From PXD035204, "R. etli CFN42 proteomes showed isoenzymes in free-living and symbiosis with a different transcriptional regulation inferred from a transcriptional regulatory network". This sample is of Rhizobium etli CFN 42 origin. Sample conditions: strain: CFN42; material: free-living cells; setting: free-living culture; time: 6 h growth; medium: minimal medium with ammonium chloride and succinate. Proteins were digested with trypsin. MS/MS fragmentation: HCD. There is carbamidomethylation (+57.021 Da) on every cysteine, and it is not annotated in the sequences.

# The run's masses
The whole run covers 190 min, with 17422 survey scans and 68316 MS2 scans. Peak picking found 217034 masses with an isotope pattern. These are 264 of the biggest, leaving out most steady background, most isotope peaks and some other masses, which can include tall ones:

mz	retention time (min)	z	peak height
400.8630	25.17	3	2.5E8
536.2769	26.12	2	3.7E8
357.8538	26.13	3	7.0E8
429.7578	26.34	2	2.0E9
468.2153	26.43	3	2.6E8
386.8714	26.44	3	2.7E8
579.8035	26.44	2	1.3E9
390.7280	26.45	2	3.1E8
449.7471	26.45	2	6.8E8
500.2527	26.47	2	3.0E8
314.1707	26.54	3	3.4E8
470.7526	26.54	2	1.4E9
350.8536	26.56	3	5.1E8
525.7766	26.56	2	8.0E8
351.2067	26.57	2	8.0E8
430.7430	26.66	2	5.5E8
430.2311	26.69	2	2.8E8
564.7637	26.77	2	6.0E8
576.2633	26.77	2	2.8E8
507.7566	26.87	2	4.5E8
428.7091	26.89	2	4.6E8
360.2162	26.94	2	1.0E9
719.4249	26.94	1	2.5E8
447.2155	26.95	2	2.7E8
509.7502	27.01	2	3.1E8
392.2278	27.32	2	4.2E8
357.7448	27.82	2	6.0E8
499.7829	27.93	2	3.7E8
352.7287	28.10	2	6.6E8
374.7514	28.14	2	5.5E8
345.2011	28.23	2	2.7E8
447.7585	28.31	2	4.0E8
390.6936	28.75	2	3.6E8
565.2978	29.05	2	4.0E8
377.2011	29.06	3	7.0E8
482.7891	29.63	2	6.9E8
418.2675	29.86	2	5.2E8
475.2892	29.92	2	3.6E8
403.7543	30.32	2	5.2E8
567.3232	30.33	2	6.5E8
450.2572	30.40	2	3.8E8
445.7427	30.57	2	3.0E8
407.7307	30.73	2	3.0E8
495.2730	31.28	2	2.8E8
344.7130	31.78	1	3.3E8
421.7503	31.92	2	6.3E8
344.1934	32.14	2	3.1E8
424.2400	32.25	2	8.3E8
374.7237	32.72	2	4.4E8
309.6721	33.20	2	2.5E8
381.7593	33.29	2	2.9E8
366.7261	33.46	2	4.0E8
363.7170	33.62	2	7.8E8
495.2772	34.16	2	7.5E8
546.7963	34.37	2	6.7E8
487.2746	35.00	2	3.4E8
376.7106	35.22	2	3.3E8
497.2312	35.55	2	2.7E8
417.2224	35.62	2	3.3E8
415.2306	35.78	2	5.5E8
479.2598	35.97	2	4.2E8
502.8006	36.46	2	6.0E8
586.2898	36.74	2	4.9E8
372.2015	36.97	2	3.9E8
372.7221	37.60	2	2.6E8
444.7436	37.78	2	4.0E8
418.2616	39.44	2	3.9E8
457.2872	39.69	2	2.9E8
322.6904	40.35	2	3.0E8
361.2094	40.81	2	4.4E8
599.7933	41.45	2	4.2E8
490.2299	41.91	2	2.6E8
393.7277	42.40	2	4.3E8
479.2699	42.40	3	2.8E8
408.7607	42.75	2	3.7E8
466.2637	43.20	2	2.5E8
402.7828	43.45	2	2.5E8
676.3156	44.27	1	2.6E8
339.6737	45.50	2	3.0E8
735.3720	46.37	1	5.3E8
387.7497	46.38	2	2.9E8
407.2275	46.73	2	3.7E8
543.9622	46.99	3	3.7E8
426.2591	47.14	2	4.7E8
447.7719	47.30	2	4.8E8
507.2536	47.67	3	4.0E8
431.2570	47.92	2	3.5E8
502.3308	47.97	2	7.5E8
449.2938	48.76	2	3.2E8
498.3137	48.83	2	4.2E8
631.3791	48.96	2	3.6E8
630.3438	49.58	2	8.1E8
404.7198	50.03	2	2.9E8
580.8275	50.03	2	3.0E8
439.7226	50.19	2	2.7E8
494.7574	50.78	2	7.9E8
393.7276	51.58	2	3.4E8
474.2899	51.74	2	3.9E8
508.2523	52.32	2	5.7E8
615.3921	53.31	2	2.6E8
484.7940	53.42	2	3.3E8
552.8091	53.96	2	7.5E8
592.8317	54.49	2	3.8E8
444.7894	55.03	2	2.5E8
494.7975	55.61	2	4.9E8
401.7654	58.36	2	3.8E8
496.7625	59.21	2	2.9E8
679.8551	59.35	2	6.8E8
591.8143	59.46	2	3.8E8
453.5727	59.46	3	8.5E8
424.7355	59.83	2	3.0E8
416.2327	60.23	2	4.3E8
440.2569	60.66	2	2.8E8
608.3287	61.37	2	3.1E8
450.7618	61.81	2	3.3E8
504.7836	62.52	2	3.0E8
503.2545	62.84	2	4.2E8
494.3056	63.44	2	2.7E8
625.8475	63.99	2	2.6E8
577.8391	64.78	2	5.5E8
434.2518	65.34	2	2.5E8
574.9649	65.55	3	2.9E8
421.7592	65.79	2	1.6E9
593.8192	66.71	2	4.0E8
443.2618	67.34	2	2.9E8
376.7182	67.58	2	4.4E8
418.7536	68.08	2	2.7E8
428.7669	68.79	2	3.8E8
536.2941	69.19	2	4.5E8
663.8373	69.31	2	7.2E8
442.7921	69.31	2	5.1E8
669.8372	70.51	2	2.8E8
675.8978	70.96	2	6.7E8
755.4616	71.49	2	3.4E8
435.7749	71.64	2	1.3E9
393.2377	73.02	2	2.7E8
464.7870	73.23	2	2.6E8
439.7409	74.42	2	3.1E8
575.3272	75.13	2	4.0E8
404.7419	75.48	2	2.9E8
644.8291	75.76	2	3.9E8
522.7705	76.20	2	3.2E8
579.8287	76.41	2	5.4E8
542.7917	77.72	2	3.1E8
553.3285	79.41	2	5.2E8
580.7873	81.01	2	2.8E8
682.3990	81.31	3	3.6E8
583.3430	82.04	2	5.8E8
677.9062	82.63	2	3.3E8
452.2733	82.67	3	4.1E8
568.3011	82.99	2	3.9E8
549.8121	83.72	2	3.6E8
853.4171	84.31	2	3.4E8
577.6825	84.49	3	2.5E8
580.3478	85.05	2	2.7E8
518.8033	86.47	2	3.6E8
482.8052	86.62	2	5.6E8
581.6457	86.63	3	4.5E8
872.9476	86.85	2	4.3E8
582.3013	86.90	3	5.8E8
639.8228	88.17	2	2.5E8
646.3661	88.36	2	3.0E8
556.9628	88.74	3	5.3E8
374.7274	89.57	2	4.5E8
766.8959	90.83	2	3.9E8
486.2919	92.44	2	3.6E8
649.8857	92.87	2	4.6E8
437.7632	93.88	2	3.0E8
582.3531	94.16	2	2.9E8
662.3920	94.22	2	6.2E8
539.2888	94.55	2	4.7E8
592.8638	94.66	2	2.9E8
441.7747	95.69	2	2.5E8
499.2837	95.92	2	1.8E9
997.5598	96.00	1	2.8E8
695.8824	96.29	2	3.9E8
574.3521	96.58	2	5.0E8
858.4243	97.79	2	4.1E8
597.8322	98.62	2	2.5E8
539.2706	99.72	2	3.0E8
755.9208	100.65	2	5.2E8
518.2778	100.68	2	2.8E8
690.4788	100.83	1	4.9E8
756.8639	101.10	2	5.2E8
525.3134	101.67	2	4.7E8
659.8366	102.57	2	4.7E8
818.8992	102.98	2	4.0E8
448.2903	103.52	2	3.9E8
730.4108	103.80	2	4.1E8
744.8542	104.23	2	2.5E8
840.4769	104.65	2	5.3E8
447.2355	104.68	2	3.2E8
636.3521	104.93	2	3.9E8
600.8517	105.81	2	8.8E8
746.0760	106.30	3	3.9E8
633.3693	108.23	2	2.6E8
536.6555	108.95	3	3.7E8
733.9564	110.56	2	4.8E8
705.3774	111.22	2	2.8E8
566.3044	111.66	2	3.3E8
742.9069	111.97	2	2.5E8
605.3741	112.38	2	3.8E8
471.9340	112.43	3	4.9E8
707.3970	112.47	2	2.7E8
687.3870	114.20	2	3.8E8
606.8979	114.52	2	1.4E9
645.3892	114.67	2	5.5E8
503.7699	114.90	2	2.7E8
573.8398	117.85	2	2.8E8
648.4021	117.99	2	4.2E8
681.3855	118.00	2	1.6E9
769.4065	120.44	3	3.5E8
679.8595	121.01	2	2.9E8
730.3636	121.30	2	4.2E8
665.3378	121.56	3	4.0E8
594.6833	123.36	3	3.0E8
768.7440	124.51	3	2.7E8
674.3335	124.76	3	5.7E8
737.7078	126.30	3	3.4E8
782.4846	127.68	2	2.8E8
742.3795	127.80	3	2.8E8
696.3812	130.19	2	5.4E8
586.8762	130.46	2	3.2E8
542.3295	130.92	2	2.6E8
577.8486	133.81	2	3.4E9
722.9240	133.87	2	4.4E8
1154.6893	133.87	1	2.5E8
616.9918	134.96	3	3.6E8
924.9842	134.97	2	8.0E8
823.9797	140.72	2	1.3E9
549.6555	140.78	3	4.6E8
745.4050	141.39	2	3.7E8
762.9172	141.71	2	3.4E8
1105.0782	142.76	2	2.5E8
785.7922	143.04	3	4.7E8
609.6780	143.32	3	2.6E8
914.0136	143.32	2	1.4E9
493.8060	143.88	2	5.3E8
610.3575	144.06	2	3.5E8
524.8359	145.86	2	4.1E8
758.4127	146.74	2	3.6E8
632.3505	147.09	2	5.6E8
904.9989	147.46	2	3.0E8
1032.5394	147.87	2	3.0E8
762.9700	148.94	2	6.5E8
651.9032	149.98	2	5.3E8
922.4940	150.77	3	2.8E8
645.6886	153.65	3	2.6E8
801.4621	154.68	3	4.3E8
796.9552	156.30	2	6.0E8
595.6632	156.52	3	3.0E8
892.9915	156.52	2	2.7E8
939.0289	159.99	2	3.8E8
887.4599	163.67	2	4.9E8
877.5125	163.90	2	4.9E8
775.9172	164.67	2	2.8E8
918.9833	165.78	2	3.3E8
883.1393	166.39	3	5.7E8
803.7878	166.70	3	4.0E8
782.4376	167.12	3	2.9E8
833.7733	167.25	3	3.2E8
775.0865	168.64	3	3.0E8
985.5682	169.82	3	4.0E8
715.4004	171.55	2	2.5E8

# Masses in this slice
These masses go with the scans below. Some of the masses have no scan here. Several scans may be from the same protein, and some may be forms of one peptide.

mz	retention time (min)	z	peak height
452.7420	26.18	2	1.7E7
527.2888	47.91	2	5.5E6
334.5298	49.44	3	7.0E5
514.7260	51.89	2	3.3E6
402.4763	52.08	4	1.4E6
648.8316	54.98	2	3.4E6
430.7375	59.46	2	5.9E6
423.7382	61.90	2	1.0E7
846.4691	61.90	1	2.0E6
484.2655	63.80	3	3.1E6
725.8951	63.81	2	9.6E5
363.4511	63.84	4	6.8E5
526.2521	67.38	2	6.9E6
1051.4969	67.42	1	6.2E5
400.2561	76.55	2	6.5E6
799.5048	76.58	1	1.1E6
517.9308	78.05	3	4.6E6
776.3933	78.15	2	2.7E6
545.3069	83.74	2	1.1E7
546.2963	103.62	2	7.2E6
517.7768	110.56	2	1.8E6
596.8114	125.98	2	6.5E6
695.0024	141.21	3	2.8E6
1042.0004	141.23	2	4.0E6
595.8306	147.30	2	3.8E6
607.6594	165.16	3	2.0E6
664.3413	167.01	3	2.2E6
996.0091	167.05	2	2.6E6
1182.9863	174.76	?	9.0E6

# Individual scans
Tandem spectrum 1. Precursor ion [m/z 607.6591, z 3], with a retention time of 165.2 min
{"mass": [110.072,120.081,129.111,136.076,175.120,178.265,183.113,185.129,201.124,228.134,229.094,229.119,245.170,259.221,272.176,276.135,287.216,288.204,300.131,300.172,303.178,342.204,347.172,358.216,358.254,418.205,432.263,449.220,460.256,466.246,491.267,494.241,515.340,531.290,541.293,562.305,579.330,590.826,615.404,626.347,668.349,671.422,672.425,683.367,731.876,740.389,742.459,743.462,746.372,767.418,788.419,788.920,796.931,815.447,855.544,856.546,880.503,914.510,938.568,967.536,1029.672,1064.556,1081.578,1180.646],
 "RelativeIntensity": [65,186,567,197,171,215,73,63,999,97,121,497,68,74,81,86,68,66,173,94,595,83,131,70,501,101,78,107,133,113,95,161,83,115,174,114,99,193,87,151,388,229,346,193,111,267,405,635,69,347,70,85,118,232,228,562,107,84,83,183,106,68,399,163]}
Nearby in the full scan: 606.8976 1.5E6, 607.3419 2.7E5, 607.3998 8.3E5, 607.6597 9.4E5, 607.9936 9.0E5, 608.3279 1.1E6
Peak annotations: {"110.072": "H immonium", "175.120": "y1", "201.124": "a2", "228.134": "int(LN)", "229.094": "int(NN)", "229.119": "b2", "300.131": "int(NNA)", "303.178": "y2", "342.204": "b3", "418.205": "y3", "494.241": "int(HLDQ)", "531.290": "y4", "541.293": "y9++", "590.826": "y10++", "626.347": "y11++", "668.349": "y5", "683.367": "y12++", "731.876": "y13-NH3++", "740.389": "b7", "767.418": "y6", "788.419": "y14-NH3++", "788.920": "y14-NH3++ M+1", "796.931": "y14++", "880.503": "y7", "967.536": "y8", "1064.556": "y9-NH3", "1081.578": "y9", "1180.646": "y10"}
Sequence: DLLNNAVNSIVHLDQR
Conf.: high, 99%
From: ABC transporter, ATP-binding protein (RHE_CH01468, Q2KA65)

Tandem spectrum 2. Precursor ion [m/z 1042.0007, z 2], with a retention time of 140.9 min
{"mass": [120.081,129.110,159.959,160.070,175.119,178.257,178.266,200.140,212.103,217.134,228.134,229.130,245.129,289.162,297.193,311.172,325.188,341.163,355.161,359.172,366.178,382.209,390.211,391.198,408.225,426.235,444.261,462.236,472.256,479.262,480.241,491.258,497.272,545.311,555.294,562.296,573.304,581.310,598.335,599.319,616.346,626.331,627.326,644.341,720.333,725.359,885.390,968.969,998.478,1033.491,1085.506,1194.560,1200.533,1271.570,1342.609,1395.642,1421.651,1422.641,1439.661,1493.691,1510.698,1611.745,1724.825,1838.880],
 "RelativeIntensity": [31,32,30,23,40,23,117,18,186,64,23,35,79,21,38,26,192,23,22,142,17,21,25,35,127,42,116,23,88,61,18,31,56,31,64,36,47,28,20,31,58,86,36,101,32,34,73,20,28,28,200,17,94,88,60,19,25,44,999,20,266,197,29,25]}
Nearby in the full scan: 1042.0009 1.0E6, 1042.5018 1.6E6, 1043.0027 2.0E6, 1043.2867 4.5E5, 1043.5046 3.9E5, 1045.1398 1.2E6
Peak annotations: {"120.081": "F immonium", "175.119": "y1", "200.140": "int(NL-CO)", "212.103": "int(PN)", "217.134": "a2", "228.134": "int(NL)", "245.129": "b2", "289.162": "y2", "311.172": "int(APAA)", "325.188": "int(PNL)", "341.163": "b3-H2O", "355.161": "int(PAAD)", "359.172": "b3", "390.211": "y3", "426.235": "int(PNLT)", "444.261": "a4", "472.256": "b4", "491.258": "y4", "497.272": "int(PNLTA)", "545.311": "a5", "555.294": "b5-H2O", "562.296": "y5", "573.304": "b5", "616.346": "a6", "626.331": "b6-H2O", "644.341": "b6", "720.333": "y13++", "725.359": "y6", "885.390": "y7", "1033.491": "precursor-NH3++", "1200.533": "y10", "1271.570": "y11", "1342.609": "y12", "1421.651": "y13-H2O", "1422.641": "y13-NH3", "1439.661": "y13", "1510.698": "y14", "1611.745": "y15", "1724.825": "y16", "1838.880": "y17"}
Sequence: FPNLTAPAADSICYATTNR
Conf.: high, 99%
From: 4-hydroxy-3-methylbut-2-enyl diphosphate reductase (ispH, B3PSB9)

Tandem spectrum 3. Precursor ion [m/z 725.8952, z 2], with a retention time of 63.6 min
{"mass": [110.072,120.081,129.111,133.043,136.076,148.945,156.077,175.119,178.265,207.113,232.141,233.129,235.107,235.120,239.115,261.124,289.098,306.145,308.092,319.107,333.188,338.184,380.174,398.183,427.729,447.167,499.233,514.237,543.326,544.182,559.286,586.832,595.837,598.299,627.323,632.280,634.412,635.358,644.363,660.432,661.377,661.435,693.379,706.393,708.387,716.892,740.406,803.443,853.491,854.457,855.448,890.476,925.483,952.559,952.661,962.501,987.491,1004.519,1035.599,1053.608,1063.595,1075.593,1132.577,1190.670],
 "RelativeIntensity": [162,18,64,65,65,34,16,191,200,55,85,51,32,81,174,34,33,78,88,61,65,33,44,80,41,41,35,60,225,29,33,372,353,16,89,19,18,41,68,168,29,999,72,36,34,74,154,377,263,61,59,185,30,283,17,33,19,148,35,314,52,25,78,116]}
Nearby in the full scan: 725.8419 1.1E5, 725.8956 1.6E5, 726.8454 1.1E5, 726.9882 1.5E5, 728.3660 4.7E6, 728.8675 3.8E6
Peak annotations: {"110.072": "H immonium", "136.076": "Y immonium", "175.119": "y1", "233.129": "a2", "235.120": "int(PH)", "239.115": "int(HT)", "261.124": "b2", "338.184": "int(HTV)", "380.174": "b3-H2O", "398.183": "b3", "499.233": "b4", "514.237": "y4", "586.832": "y10-H2O++", "595.837": "y10++", "598.299": "b5", "627.323": "y5", "635.358": "y11-H2O++", "644.363": "y11++", "693.379": "b6-H2O", "716.892": "precursor-H2O++", "740.406": "y6", "853.491": "y7", "952.559": "y8", "1035.599": "y9-H2O", "1053.608": "y9", "1190.670": "y10"}
Sequence: YPHTVIIISHDR
Conf.: high, 99%
From: ABC transporter, ATP-binding protein (RHE_CH01468, Q2KA65)

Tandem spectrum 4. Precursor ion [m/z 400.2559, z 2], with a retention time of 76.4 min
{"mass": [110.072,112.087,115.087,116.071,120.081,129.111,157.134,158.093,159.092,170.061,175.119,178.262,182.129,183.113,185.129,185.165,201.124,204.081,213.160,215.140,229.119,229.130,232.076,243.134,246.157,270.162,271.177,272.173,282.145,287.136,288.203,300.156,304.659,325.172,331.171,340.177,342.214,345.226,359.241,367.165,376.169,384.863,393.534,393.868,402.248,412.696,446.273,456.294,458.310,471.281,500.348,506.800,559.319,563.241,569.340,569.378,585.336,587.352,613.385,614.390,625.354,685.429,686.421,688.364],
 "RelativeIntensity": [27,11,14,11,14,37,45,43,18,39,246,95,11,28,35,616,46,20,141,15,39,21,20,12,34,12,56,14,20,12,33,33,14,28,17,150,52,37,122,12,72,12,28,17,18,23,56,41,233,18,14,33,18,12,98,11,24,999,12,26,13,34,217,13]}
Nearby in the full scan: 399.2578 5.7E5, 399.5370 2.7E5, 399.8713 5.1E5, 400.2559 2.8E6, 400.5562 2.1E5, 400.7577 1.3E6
Peak annotations: {"112.087": "R-NH3 immonium", "157.134": "int(AL-CO)", "158.093": "y1-NH3", "175.119": "y1", "185.129": "int(AL)", "185.165": "a2", "201.124": "int(VE-CO)", "213.160": "b2", "229.119": "int(VE)", "271.177": "y2-NH3", "282.145": "int(EVA-H2O)", "288.203": "y2", "300.156": "int(EVA)", "342.214": "y3-NH3", "359.241": "y3", "458.310": "y4", "569.340": "y5-H2O", "587.352": "y5", "686.421": "y6"}
Sequence: LVEVALR
Conf.: fairly high, 95%
From: 4-hydroxy-3-methylbut-2-enyl diphosphate reductase (ispH, B3PSB9)

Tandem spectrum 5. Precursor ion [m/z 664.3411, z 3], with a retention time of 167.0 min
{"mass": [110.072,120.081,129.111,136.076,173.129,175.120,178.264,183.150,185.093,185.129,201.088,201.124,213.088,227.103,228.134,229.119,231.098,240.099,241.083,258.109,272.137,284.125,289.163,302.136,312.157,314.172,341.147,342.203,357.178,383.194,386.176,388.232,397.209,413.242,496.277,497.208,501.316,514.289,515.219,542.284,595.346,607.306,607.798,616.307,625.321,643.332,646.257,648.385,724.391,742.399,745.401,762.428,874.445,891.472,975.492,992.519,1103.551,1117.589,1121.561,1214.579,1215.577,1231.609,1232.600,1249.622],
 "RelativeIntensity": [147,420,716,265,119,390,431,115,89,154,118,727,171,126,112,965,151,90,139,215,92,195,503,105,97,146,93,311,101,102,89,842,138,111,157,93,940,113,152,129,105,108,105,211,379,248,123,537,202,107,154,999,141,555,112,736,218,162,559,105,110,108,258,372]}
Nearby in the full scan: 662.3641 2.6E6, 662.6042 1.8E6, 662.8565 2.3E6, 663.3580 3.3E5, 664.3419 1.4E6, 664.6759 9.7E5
Peak annotations: {"120.081": "F immonium", "175.120": "y1", "185.129": "int(LA)", "201.088": "int(AE)", "201.124": "a2", "213.088": "int(ET-H2O)", "228.134": "int(VQ)", "229.119": "b2", "231.098": "int(ET)", "240.099": "int(QE-H2O)", "258.109": "int(QE)", "272.137": "y2-NH3", "284.125": "int(AET-H2O)", "289.163": "y2", "302.136": "int(AET)", "314.172": "int(ELA)", "342.203": "b3", "357.178": "int(VQE)", "388.232": "y3", "413.242": "b4", "501.316": "y4", "514.289": "a5", "542.284": "b5", "616.307": "y10-H2O++", "643.332": "b6", "648.385": "y5", "724.391": "b7-H2O", "742.399": "b7", "745.401": "y6-NH3", "762.428": "y6", "874.445": "y7-NH3", "891.472": "y7", "975.492": "y8-NH3", "992.519": "y8", "1103.551": "y9-H2O", "1121.561": "y9", "1231.609": "y10-H2O", "1232.600": "y10-NH3", "1249.622": "y10"}
Sequence: VELAETVQETENFLVNR
Conf.: high, 99%
From: 4-hydroxy-3-methylbut-2-enyl diphosphate reductase (ispH, B3PSB9)

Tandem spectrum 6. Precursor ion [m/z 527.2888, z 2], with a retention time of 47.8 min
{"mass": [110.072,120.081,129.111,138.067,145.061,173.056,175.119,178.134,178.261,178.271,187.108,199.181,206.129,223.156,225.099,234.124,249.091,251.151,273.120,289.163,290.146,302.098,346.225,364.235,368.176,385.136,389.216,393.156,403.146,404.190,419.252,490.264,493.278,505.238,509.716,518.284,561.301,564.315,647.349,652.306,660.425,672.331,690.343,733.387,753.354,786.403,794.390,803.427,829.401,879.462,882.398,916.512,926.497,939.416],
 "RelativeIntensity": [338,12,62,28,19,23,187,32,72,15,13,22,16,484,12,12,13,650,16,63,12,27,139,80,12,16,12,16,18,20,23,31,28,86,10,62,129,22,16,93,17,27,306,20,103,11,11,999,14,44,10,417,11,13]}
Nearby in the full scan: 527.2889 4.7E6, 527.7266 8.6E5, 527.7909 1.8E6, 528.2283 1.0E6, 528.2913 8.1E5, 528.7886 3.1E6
Peak annotations: {"110.072": "H immonium", "175.119": "y1", "223.156": "a2", "251.151": "b2", "273.120": "y2-NH3", "290.146": "y2", "346.225": "b3-H2O", "364.235": "b3", "389.216": "y3", "490.264": "y4", "493.278": "b4", "518.284": "precursor-H2O++", "561.301": "y5", "564.315": "b5", "647.349": "b6-H2O", "672.331": "y6-H2O", "690.343": "y6", "786.403": "y7-NH3", "803.427": "y7", "879.462": "b8", "916.512": "y8"}
Sequence: HLIEATVDR
Conf.: high, 99%
From: ABC transporter, ATP-binding protein (RHE_CH01468, Q2KA65)

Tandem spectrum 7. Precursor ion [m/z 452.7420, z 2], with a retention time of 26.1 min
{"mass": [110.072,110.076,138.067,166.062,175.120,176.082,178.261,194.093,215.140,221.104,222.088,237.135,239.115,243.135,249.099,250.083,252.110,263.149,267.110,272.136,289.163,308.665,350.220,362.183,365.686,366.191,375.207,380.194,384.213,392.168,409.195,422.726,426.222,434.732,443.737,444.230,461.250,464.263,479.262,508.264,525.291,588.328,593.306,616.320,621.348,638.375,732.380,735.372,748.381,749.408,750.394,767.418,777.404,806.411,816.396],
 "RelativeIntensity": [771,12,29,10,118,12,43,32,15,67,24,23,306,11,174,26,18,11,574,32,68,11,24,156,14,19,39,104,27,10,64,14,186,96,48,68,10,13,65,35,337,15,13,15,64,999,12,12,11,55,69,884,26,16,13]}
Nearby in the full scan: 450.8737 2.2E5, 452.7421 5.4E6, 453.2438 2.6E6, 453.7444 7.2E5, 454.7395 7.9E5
Peak annotations: {"110.072": "H immonium", "175.120": "y1", "215.140": "int(EI-CO)", "237.135": "int(VH)", "239.115": "a2", "243.135": "int(EI)", "249.099": "b2-H2O", "252.110": "int(HN)", "263.149": "y4++", "267.110": "b2", "272.136": "y2-NH3", "289.163": "y2", "308.665": "b5++", "350.220": "int(IVH)", "362.183": "b3-H2O", "365.686": "b6++", "375.207": "y6-H2O++", "380.194": "b3", "384.213": "y6++", "409.195": "y3-NH3", "426.222": "y3", "443.737": "precursor-H2O++", "444.230": "precursor-NH3++", "461.250": "b4-H2O", "464.263": "int(IVHN)", "479.262": "b4", "508.264": "y4-NH3", "525.291": "y4", "588.328": "a5", "616.320": "b5", "621.348": "y5-NH3", "638.375": "y5", "749.408": "y6-H2O", "750.394": "y6-NH3", "767.418": "y6"}
Sequence: HEIVHNR
Conf.: high, 99%
From: 4-hydroxy-3-methylbut-2-enyl diphosphate reductase (ispH, B3PSB9)

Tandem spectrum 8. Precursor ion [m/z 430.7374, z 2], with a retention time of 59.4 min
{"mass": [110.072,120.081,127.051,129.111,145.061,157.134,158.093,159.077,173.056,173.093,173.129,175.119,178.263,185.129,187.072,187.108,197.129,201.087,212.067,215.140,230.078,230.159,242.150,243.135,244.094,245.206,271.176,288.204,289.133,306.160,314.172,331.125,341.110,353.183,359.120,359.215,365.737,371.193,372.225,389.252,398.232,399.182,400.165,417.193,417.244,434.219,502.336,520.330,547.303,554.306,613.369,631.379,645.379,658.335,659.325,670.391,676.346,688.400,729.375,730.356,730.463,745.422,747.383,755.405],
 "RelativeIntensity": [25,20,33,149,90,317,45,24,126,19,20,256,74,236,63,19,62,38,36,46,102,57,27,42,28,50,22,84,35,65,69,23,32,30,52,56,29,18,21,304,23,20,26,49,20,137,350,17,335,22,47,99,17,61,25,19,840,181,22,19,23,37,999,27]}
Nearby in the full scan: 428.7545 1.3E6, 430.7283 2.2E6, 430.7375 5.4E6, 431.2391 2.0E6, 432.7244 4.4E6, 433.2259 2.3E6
Peak annotations: {"157.134": "a2", "158.093": "y1-NH3", "173.093": "int(AE-CO)", "175.119": "y1", "185.129": "b2", "201.087": "int(AE)", "215.140": "int(EI-CO)", "242.150": "int(IQ)", "243.135": "int(EI)", "289.133": "y2-NH3", "306.160": "y2", "314.172": "b3", "353.183": "int(EIQ-H2O)", "371.193": "int(EIQ)", "417.193": "y3-NH3", "434.219": "y3", "547.303": "y4", "658.335": "y5-H2O", "659.325": "y5-NH3", "676.346": "y5", "729.375": "y6-H2O", "730.356": "y6-NH3", "747.383": "y6"}
Sequence: IAEIQMR
Conf.: high, 99%
From: ABC transporter, ATP-binding protein (RHE_CH01468, Q2KA65)

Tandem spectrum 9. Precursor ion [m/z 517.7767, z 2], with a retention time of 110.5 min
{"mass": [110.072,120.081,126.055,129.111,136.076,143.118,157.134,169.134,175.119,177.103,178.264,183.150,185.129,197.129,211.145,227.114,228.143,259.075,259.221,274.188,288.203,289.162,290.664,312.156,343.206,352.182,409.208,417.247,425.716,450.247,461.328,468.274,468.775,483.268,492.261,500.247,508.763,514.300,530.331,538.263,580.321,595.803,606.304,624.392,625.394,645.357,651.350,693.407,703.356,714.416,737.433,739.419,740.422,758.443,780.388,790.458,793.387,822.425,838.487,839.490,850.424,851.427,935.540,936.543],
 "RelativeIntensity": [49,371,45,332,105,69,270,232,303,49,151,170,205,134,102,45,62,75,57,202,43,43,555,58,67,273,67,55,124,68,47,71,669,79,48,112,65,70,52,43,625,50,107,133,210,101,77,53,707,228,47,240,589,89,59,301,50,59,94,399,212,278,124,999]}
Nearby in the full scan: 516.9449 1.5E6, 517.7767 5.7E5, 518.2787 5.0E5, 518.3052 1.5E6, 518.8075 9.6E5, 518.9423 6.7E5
Peak annotations: {"120.081": "F immonium", "157.134": "a2", "175.119": "y1", "185.129": "b2", "274.188": "y2", "343.206": "y3-H2O", "352.182": "y6++", "425.716": "y7++", "492.261": "y4", "606.304": "y5", "703.356": "y6", "850.424": "y7"}
Sequence: ALFPNMSVR
Conf.: high, 99%
From: Probable ABC transporter, ATP-binding protein (RHE_CH02893, Q2K675)

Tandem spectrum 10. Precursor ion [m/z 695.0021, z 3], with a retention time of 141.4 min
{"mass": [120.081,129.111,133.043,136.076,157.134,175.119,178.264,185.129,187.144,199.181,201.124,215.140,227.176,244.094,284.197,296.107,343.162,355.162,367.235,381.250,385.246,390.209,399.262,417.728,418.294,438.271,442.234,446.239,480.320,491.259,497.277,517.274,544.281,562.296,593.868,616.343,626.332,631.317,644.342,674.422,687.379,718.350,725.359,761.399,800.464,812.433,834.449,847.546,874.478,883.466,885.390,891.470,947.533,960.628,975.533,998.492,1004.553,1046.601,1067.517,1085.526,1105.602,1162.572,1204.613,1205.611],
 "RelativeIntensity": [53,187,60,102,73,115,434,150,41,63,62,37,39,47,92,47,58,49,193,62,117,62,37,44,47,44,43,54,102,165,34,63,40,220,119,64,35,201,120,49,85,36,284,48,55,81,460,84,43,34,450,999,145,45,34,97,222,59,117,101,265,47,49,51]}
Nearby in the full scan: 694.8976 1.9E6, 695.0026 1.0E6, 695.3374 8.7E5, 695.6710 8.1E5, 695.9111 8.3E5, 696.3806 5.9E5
The same neutral mass as scan 2, in a different charge state and at about the same time. Shared peaks include scan 2's b6, y1, y3, y4, y5, y6 and y7.
Peak annotations: {"120.081": "F immonium", "133.043": "C(cam) immonium", "136.076": "Y immonium", "175.119": "y1", "355.162": "int(PAAD)", "390.209": "y3", "491.259": "y4", "544.281": "y5-H2O", "562.296": "y5", "616.343": "a6", "626.332": "b6-H2O", "644.342": "b6", "725.359": "y6", "812.433": "b8", "883.466": "b9", "885.390": "y7", "998.492": "b10", "1067.517": "b11-H2O", "1085.526": "b11"}
Sequence: FPNLTAPAADSICYATTNR
Conf.: high, 99%
From: 4-hydroxy-3-methylbut-2-enyl diphosphate reductase (ispH, B3PSB9)

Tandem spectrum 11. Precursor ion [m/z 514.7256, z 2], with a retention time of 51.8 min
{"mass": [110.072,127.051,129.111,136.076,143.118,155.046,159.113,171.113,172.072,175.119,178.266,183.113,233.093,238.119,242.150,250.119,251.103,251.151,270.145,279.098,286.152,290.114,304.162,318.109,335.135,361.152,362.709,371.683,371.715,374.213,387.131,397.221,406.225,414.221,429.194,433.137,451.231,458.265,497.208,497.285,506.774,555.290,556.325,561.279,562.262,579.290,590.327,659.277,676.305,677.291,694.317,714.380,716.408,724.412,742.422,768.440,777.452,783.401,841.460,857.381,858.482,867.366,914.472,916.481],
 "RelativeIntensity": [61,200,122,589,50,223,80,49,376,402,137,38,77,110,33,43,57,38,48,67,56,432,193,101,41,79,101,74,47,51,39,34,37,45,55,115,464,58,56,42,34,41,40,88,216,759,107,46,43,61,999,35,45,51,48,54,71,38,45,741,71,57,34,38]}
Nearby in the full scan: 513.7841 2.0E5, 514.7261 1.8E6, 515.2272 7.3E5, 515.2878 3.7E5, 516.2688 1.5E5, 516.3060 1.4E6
Peak annotations: {"136.076": "Y immonium", "155.046": "b2-NH3", "172.072": "b2", "175.119": "y1", "251.103": "int(YD-CO)", "279.098": "int(YD)", "286.152": "y2-H2O", "304.162": "y2", "318.109": "b3-NH3", "335.135": "b3", "429.194": "y6++", "433.137": "b4-NH3", "451.231": "y3", "561.279": "y4-H2O", "562.262": "y4-NH3", "579.290": "y4", "676.305": "y5-H2O", "677.291": "y5-NH3", "694.317": "y5", "857.381": "y6"}
Sequence: GNYDQFER
Conf.: high, 99%
From: ABC transporter, ATP-binding protein (RHE_CH01468, Q2KA65)

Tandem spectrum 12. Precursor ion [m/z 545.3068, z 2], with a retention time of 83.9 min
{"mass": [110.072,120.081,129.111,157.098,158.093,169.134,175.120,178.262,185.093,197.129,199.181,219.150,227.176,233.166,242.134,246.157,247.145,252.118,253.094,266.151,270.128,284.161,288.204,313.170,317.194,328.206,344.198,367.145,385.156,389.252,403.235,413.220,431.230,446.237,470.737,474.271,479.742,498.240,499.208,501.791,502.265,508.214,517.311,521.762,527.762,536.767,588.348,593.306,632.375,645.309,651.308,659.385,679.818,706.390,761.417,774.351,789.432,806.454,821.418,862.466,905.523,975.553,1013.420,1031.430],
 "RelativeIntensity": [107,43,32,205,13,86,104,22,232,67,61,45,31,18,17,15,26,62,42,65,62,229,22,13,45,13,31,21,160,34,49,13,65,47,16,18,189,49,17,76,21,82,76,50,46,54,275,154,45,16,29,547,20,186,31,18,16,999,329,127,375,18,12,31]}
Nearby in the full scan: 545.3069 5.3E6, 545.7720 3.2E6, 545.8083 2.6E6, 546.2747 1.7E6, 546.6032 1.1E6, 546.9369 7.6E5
Peak annotations: {"120.081": "F immonium", "157.098": "a2", "158.093": "y1-NH3", "169.134": "int(PV-CO)", "175.120": "y1", "185.093": "b2", "197.129": "int(PV)", "219.150": "int(VF-CO)", "247.145": "int(VF)", "266.151": "b3-H2O", "284.161": "b3", "288.204": "y2", "344.198": "int(PVF)", "389.252": "y3", "403.235": "a4", "413.220": "b4-H2O", "431.230": "b4", "474.271": "a5", "501.791": "y9++", "502.265": "b5", "517.311": "y4", "588.348": "y5", "659.385": "y6", "789.432": "y7-NH3", "806.454": "y7", "905.523": "y8"}
Sequence: SPVFAAQTLR
Conf.: high, 99%
From: tRNA (cytidine/uridine-2'-O-)-methyltransferase TrmJ (trmJ, Q2K7U1)

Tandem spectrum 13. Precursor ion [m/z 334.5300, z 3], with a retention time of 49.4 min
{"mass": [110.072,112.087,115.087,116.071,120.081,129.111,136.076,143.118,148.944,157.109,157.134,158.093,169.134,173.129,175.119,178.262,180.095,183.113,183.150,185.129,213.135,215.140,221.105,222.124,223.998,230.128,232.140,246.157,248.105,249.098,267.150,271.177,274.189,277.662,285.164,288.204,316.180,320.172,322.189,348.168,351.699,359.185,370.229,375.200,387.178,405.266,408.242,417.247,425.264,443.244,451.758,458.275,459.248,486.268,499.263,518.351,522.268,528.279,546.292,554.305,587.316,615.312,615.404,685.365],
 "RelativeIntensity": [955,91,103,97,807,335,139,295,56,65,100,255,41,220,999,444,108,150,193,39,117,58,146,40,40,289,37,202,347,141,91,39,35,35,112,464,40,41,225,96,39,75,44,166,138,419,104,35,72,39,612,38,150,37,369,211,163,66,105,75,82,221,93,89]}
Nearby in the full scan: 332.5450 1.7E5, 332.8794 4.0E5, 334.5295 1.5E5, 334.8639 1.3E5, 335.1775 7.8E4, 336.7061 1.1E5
Peak annotations: {"112.087": "R-NH3 immonium", "157.109": "y1-H2O", "158.093": "y1-NH3", "175.119": "y1", "271.177": "y2-NH3", "288.204": "y2", "351.699": "y5++", "408.242": "y6++", "417.247": "y3", "443.244": "y7-NH3++", "451.758": "y7++", "486.268": "int(SLRE)", "528.279": "y4-H2O", "546.292": "y4", "685.365": "y5-NH3"}
Sequence: VSLREEIR
Conf.: high, 99%
From: Probable ABC transporter, ATP-binding protein (RHE_CH02893, Q2K675)

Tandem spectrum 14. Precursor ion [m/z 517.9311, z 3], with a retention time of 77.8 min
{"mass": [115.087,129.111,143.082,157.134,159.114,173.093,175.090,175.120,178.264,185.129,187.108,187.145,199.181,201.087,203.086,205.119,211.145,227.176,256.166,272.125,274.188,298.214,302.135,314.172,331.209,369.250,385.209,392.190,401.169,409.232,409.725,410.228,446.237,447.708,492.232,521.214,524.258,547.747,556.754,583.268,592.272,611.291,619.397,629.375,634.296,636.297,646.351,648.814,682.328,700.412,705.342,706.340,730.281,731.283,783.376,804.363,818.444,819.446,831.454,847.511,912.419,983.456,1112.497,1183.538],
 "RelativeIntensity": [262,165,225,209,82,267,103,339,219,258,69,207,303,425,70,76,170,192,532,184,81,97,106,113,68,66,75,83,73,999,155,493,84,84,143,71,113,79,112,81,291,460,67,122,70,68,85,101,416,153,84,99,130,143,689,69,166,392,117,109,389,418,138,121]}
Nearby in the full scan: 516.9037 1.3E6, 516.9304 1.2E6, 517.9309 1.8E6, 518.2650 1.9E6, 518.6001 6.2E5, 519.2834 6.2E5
Peak annotations: {"115.087": "a2", "143.082": "b2", "157.134": "int(AL-CO)", "173.093": "int(TA)", "175.120": "y1", "185.129": "int(AL)", "199.181": "int(LL-CO)", "201.087": "int(AE)", "205.119": "y3++", "227.176": "int(LL)", "256.166": "b3", "272.125": "int(AEA)", "298.214": "int(ALL)", "302.135": "int(AET)", "314.172": "int(LAE)", "369.250": "b4", "385.209": "int(LAEA)", "392.190": "y7++", "401.169": "int(AEAE)", "409.232": "y3", "447.708": "y8-H2O++", "492.232": "y9++", "524.258": "y4", "547.747": "y10-H2O++", "556.754": "y10++", "583.268": "y11-H2O++", "592.272": "y11++", "611.291": "y5", "648.814": "y12++", "682.328": "y6", "783.376": "y7", "912.419": "y8", "983.456": "y9", "1112.497": "y10", "1183.538": "y11"}
Sequence: AALLAEAETASDPHR
Conf.: high, 99%
From: ABC transporter, ATP-binding protein (RHE_CH01468, Q2KA65)

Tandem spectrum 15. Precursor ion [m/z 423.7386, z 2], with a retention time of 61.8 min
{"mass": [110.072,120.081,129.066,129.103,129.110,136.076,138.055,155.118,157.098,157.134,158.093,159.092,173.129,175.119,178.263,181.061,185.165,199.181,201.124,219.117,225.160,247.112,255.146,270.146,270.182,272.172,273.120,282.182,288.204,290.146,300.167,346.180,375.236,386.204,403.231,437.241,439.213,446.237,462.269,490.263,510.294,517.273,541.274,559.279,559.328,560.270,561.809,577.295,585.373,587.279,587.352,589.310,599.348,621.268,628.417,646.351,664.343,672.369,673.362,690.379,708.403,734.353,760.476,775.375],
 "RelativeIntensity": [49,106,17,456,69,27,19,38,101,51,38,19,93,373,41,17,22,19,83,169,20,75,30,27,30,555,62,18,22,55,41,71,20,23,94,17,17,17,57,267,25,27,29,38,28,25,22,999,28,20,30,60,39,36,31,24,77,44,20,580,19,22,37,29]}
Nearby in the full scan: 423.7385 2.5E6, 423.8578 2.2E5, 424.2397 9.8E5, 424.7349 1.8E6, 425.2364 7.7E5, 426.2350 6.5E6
Peak annotations: {"129.103": "a2", "157.098": "b2", "158.093": "y1-NH3", "173.129": "int(IS-CO)", "175.119": "y1", "201.124": "int(IS)", "270.182": "b3", "273.120": "y2-NH3", "290.146": "y2", "386.204": "y3-NH3", "403.231": "y3", "490.263": "y4", "559.279": "y5-H2O", "560.270": "y5-NH3", "577.295": "y5", "690.379": "y6"}
Sequence: GVISSLDR
Conf.: high, 99%
From: tRNA (cytidine/uridine-2'-O-)-methyltransferase TrmJ (trmJ, Q2K7U1)

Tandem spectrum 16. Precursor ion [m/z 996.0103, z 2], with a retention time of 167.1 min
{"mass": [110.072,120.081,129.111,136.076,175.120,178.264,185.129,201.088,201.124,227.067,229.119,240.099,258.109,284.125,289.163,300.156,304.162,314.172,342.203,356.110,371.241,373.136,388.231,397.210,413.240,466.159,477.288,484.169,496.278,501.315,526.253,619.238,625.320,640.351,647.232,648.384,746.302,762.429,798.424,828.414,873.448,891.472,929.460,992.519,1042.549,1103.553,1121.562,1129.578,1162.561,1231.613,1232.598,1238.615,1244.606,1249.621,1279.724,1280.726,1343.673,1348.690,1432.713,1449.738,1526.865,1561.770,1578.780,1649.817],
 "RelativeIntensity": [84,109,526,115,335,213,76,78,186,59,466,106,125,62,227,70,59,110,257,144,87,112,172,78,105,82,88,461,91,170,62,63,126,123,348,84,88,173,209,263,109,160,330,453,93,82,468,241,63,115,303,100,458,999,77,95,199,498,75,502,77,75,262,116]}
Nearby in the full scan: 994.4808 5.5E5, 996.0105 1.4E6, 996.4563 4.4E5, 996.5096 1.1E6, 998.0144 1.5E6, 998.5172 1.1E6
Same neutral mass as scan 5, at another charge and at about the same time. Recurring here: that scan's y3, y4, y5, y6, y7, y8, y9 and y10.
Peak annotations: {"120.081": "F immonium", "175.120": "y1", "185.129": "int(LA)", "201.088": "int(AE)", "201.124": "a2", "229.119": "b2", "240.099": "int(QE-H2O)", "258.109": "int(QE)", "289.163": "y2", "314.172": "int(ELA)", "342.203": "b3", "388.231": "y3", "413.240": "b4", "501.315": "y4", "625.320": "y10++", "648.384": "y5", "762.429": "y6", "891.472": "y7", "992.519": "y8", "1103.553": "y9-H2O", "1121.562": "y9", "1231.613": "y10-H2O", "1232.598": "y10-NH3", "1249.621": "y10", "1348.690": "y11", "1432.713": "y12-NH3", "1449.738": "y12", "1578.780": "y13", "1649.817": "y14"}
Sequence: VELAETVQETENFLVNR
Conf.: high, 99%
From: 4-hydroxy-3-methylbut-2-enyl diphosphate reductase (ispH, B3PSB9)

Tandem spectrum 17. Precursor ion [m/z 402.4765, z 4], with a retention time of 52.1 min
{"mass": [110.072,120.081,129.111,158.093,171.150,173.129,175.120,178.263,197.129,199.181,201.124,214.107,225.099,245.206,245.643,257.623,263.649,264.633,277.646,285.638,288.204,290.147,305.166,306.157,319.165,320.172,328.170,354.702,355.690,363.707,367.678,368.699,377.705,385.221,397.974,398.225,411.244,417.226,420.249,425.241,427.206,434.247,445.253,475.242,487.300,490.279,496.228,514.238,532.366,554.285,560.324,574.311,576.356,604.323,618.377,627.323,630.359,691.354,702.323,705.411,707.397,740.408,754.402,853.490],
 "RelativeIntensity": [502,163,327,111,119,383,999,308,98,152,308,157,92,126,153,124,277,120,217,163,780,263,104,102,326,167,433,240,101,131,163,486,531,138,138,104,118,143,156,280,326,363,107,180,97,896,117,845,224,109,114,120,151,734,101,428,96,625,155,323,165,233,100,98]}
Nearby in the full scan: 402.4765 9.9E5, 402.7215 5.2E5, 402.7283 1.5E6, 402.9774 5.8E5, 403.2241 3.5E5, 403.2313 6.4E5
Compared with scan 3, this peptide measures about 156.10 Da heavier. Shared peaks include that scan's y1, y4, y5, y6 and y7. Shifted by that mass: scan 3's b2 to 417.226 (b3 here), b3 to 554.285 (b4 here), b5 to 754.402 (b6 here).
Peak annotations: {"110.072": "H immonium", "158.093": "y1-NH3", "173.129": "int(TV-CO)", "175.120": "y1", "201.124": "int(TV)", "214.107": "y3++", "225.099": "int(SH)", "257.623": "y4++", "277.646": "b4++", "290.147": "y2", "319.165": "b5-H2O++", "320.172": "b2", "328.170": "b5++", "368.699": "b6-H2O++", "377.705": "b6++", "397.974": "precursor-H2O++++", "398.225": "precursor-NH3++++", "417.226": "b3", "425.241": "b7-H2O++", "427.206": "y3", "434.247": "b7++", "496.228": "y4-H2O", "514.238": "y4", "554.285": "b4", "627.323": "y5", "740.408": "y6", "754.402": "b6", "853.490": "y7"}
Sequence: RYPHTVIIISHDR
Conf.: high, 99%
From: ABC transporter, ATP-binding protein (RHE_CH01468, Q2KA65)

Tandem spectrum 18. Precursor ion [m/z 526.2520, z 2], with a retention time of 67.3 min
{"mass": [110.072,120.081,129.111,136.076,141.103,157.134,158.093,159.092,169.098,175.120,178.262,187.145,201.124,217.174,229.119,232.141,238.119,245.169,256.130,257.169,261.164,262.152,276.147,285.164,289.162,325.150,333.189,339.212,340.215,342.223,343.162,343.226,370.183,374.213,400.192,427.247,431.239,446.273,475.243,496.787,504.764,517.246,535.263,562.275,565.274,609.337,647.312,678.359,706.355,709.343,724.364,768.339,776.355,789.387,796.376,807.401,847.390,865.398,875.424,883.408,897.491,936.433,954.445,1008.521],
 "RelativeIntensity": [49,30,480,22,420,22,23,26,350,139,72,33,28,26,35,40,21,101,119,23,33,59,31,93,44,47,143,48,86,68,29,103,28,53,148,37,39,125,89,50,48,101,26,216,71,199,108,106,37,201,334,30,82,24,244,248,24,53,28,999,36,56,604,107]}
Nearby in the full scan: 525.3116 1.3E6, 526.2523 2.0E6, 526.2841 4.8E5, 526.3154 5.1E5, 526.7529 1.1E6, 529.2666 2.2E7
Peak annotations: {"120.081": "F immonium", "141.103": "a2", "158.093": "y1-NH3", "159.092": "W immonium", "169.098": "b2", "175.120": "y1", "238.119": "b3-H2O", "256.130": "b3", "325.150": "b4-H2O", "343.162": "b4", "475.243": "y4", "517.246": "precursor-H2O++", "562.275": "y5", "709.343": "y6", "796.376": "y7", "865.398": "y8-H2O", "883.408": "y8", "936.433": "y9-H2O", "954.445": "y9"}
Sequence: PASSFSGGWR
Conf.: high, 99%
From: ABC transporter, ATP-binding protein (RHE_CH01468, Q2KA65)

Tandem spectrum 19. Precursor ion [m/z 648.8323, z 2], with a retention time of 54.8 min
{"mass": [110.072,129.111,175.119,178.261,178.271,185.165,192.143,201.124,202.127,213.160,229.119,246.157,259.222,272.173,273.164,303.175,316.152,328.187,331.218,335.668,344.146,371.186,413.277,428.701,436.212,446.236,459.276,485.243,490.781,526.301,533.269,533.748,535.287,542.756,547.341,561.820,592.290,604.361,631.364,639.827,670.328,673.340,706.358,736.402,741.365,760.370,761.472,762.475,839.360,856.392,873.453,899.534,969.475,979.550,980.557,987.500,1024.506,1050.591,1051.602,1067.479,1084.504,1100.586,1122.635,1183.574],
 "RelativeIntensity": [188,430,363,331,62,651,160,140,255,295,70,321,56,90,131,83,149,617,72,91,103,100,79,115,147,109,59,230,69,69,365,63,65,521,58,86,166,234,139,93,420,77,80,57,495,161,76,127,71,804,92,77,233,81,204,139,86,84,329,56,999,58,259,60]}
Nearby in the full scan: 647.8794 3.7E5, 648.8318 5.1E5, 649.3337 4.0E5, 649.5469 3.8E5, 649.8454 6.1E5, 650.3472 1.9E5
Peak annotations: {"110.072": "H immonium", "175.119": "y1", "185.165": "a2", "201.124": "int(DI-CO)", "213.160": "b2", "229.119": "int(DI)", "246.157": "y2", "328.187": "b3", "335.668": "y6++", "344.146": "int(DID)", "371.186": "y7++", "428.701": "y8++", "446.236": "y4", "485.243": "y9++", "533.269": "y5", "533.748": "y10-H2O++", "542.756": "y10++", "592.290": "y11++", "639.827": "precursor-H2O++", "670.328": "y6", "741.365": "y7", "839.360": "y8-NH3", "856.392": "y8", "969.475": "y9", "1067.479": "y10-NH3", "1084.504": "y10", "1183.574": "y11"}
Sequence: LVDIDAHSAEAR
Conf.: high, 99%
From: ABC transporter, ATP-binding protein (RHE_CH01468, Q2KA65)

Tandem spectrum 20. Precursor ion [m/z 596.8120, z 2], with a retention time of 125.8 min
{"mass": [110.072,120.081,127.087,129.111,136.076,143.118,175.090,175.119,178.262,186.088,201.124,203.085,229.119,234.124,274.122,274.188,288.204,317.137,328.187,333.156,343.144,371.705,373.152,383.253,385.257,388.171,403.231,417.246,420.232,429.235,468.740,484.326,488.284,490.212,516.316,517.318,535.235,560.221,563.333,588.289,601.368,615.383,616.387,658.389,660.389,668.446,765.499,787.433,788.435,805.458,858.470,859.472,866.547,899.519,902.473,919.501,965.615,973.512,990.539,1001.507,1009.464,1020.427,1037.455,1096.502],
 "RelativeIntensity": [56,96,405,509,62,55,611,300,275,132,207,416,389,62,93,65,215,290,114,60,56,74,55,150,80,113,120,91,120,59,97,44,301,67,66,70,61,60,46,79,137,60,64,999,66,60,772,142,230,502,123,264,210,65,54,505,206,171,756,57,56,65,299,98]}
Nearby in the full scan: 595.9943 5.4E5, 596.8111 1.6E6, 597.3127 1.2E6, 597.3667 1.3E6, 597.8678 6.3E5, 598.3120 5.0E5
Peak annotations: {"120.081": "F immonium", "175.090": "a2", "175.119": "y1", "186.088": "int(AN)", "203.085": "b2", "274.122": "b3", "288.204": "y2", "333.156": "int(ANF)", "403.231": "y7++", "417.246": "y3", "488.284": "y4", "535.235": "b5", "601.368": "y5", "658.389": "y6", "788.435": "y7-NH3", "805.458": "y7", "902.473": "y8-NH3", "919.501": "y8", "973.512": "y9-NH3", "990.539": "y9"}
Sequence: AMANFGLAELR
Conf.: high, 99%
From: tRNA (cytidine/uridine-2'-O-)-methyltransferase TrmJ (trmJ, Q2K7U1)

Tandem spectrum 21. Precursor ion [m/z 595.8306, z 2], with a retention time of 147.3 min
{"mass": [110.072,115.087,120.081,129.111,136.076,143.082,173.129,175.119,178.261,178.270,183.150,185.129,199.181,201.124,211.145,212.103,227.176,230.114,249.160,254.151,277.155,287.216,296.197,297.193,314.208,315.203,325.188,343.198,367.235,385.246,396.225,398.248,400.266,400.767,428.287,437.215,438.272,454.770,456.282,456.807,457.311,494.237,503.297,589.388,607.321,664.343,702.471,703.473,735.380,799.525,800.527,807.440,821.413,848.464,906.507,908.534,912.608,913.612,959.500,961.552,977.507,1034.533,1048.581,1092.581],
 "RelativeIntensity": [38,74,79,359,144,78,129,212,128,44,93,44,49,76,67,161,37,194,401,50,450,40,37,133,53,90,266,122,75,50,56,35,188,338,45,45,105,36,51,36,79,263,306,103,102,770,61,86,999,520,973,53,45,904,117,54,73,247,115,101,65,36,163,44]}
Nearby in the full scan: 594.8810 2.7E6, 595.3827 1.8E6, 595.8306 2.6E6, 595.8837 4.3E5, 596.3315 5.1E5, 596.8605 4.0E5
Peak annotations: {"115.087": "a2", "120.081": "F immonium", "143.082": "b2", "173.129": "int(SI-CO)", "175.119": "y1", "185.129": "int(LA)", "199.181": "int(IL-CO)", "201.124": "int(SI)", "212.103": "b3-H2O", "227.176": "int(IL)", "230.114": "b3", "296.197": "int(SIL-H2O)", "314.208": "int(SIL)", "315.203": "a4", "325.188": "b4-H2O", "343.198": "b4", "385.246": "int(ASIL)", "428.287": "a5", "437.215": "y3", "438.272": "b5-H2O", "456.282": "b5", "494.237": "y4", "607.321": "y5", "664.343": "y6", "735.380": "y7", "848.464": "y8", "961.552": "y9", "1048.581": "y10"}
Sequence: AASILAGLGFDR
Conf.: high, 99%
From: ABC transporter, ATP-binding protein (RHE_CH01468, Q2KA65)

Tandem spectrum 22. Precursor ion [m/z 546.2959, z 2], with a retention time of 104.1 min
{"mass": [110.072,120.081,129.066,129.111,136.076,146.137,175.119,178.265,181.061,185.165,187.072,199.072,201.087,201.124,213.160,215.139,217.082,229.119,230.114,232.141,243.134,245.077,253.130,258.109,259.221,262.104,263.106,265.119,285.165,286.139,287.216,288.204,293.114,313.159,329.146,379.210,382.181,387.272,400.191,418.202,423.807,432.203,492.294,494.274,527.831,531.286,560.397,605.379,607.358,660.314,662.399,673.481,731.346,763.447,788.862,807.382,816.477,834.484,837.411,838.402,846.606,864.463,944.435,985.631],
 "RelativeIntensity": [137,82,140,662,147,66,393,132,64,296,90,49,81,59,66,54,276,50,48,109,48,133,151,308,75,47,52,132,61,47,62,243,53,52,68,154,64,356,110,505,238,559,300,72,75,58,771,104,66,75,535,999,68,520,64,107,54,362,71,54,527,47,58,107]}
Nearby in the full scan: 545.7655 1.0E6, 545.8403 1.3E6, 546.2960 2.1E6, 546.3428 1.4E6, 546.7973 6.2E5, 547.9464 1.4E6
Peak annotations: {"120.081": "F immonium", "129.066": "b2", "175.119": "y1", "230.114": "a3", "232.141": "y2", "258.109": "b3", "329.146": "b4", "379.210": "y3", "492.294": "y4", "605.379": "y5", "662.399": "y6", "763.447": "y7", "816.477": "y8-H2O", "834.484": "y8"}
Sequence: AGEATGILFGR
Conf.: high, 99%
From: tRNA (cytidine/uridine-2'-O-)-methyltransferase TrmJ (trmJ, Q2K7U1)

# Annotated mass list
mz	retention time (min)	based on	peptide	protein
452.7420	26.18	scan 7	HEIVHNR	ispH
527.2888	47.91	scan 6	HLIEATVDR	ABC transporter, ATP-binding protein (Q2KA65)
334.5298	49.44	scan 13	VSLREEIR	Probable ABC transporter, ATP-binding protein (Q2K675)
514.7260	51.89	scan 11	GNYDQFER	ABC transporter, ATP-binding protein (Q2KA65)
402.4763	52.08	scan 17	RYPHTVIIISHDR	ABC transporter, ATP-binding protein (Q2KA65)
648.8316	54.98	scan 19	LVDIDAHSAEAR	ABC transporter, ATP-binding protein (Q2KA65)
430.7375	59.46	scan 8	IAEIQMR	ABC transporter, ATP-binding protein (Q2KA65)
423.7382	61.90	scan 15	GVISSLDR	trmJ
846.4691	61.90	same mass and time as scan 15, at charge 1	GVISSLDR	trmJ
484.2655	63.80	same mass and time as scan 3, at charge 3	YPHTVIIISHDR	ABC transporter, ATP-binding protein (Q2KA65)
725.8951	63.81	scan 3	YPHTVIIISHDR	ABC transporter, ATP-binding protein (Q2KA65)
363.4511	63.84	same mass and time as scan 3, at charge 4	YPHTVIIISHDR	ABC transporter, ATP-binding protein (Q2KA65)
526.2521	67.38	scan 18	PASSFSGGWR	ABC transporter, ATP-binding protein (Q2KA65)
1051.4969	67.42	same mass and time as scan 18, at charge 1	PASSFSGGWR	ABC transporter, ATP-binding protein (Q2KA65)
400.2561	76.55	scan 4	LVEVALR	ispH
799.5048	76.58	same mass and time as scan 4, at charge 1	LVEVALR	ispH
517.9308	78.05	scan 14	AALLAEAETASDPHR	ABC transporter, ATP-binding protein (Q2KA65)
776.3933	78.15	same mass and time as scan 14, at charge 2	AALLAEAETASDPHR	ABC transporter, ATP-binding protein (Q2KA65)
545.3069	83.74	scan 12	SPVFAAQTLR	trmJ
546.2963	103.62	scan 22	AGEATGILFGR	trmJ
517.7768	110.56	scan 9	ALFPNMSVR	Probable ABC transporter, ATP-binding protein (Q2K675)
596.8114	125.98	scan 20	AMANFGLAELR	trmJ
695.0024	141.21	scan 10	FPNLTAPAADSICYATTNR	ispH
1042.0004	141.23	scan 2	FPNLTAPAADSICYATTNR	ispH
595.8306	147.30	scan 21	AASILAGLGFDR	ABC transporter, ATP-binding protein (Q2KA65)
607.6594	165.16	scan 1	DLLNNAVNSIVHLDQR	ABC transporter, ATP-binding protein (Q2KA65)
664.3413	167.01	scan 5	VELAETVQETENFLVNR	ispH
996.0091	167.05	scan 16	VELAETVQETENFLVNR	ispH
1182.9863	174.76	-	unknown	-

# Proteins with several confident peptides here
- Scans 1, 3, 6, 8, 11, 14, 17, 18, 19 and 21: 10 peptides of ABC transporter, ATP-binding protein (RHE_CH01468, Q2KA65). These scans cover residues 92-137, 143-152, 191-219, 226-233 and 487-495 of its 627 residues.
- Scans 2, 4, 5, 7, 10 and 16: 4 peptides of 4-hydroxy-3-methylbut-2-enyl diphosphate reductase (ispH, B3PSB9). These scans cover residues 45-51, 194-212, 240-246 and 300-316 of its 333 residues.
- Scans 9 and 13: 2 peptides of Probable ABC transporter, ATP-binding protein (RHE_CH02893, Q2K675). These scans cover residues 85-93 and 170-177 of its 353 residues.
- Scans 12, 15, 20 and 22: 4 peptides of tRNA (cytidine/uridine-2'-O-)-methyltransferase TrmJ (trmJ, Q2K7U1). These scans cover residues 34-44, 103-112, 117-127 and 243-250 of its 276 residues.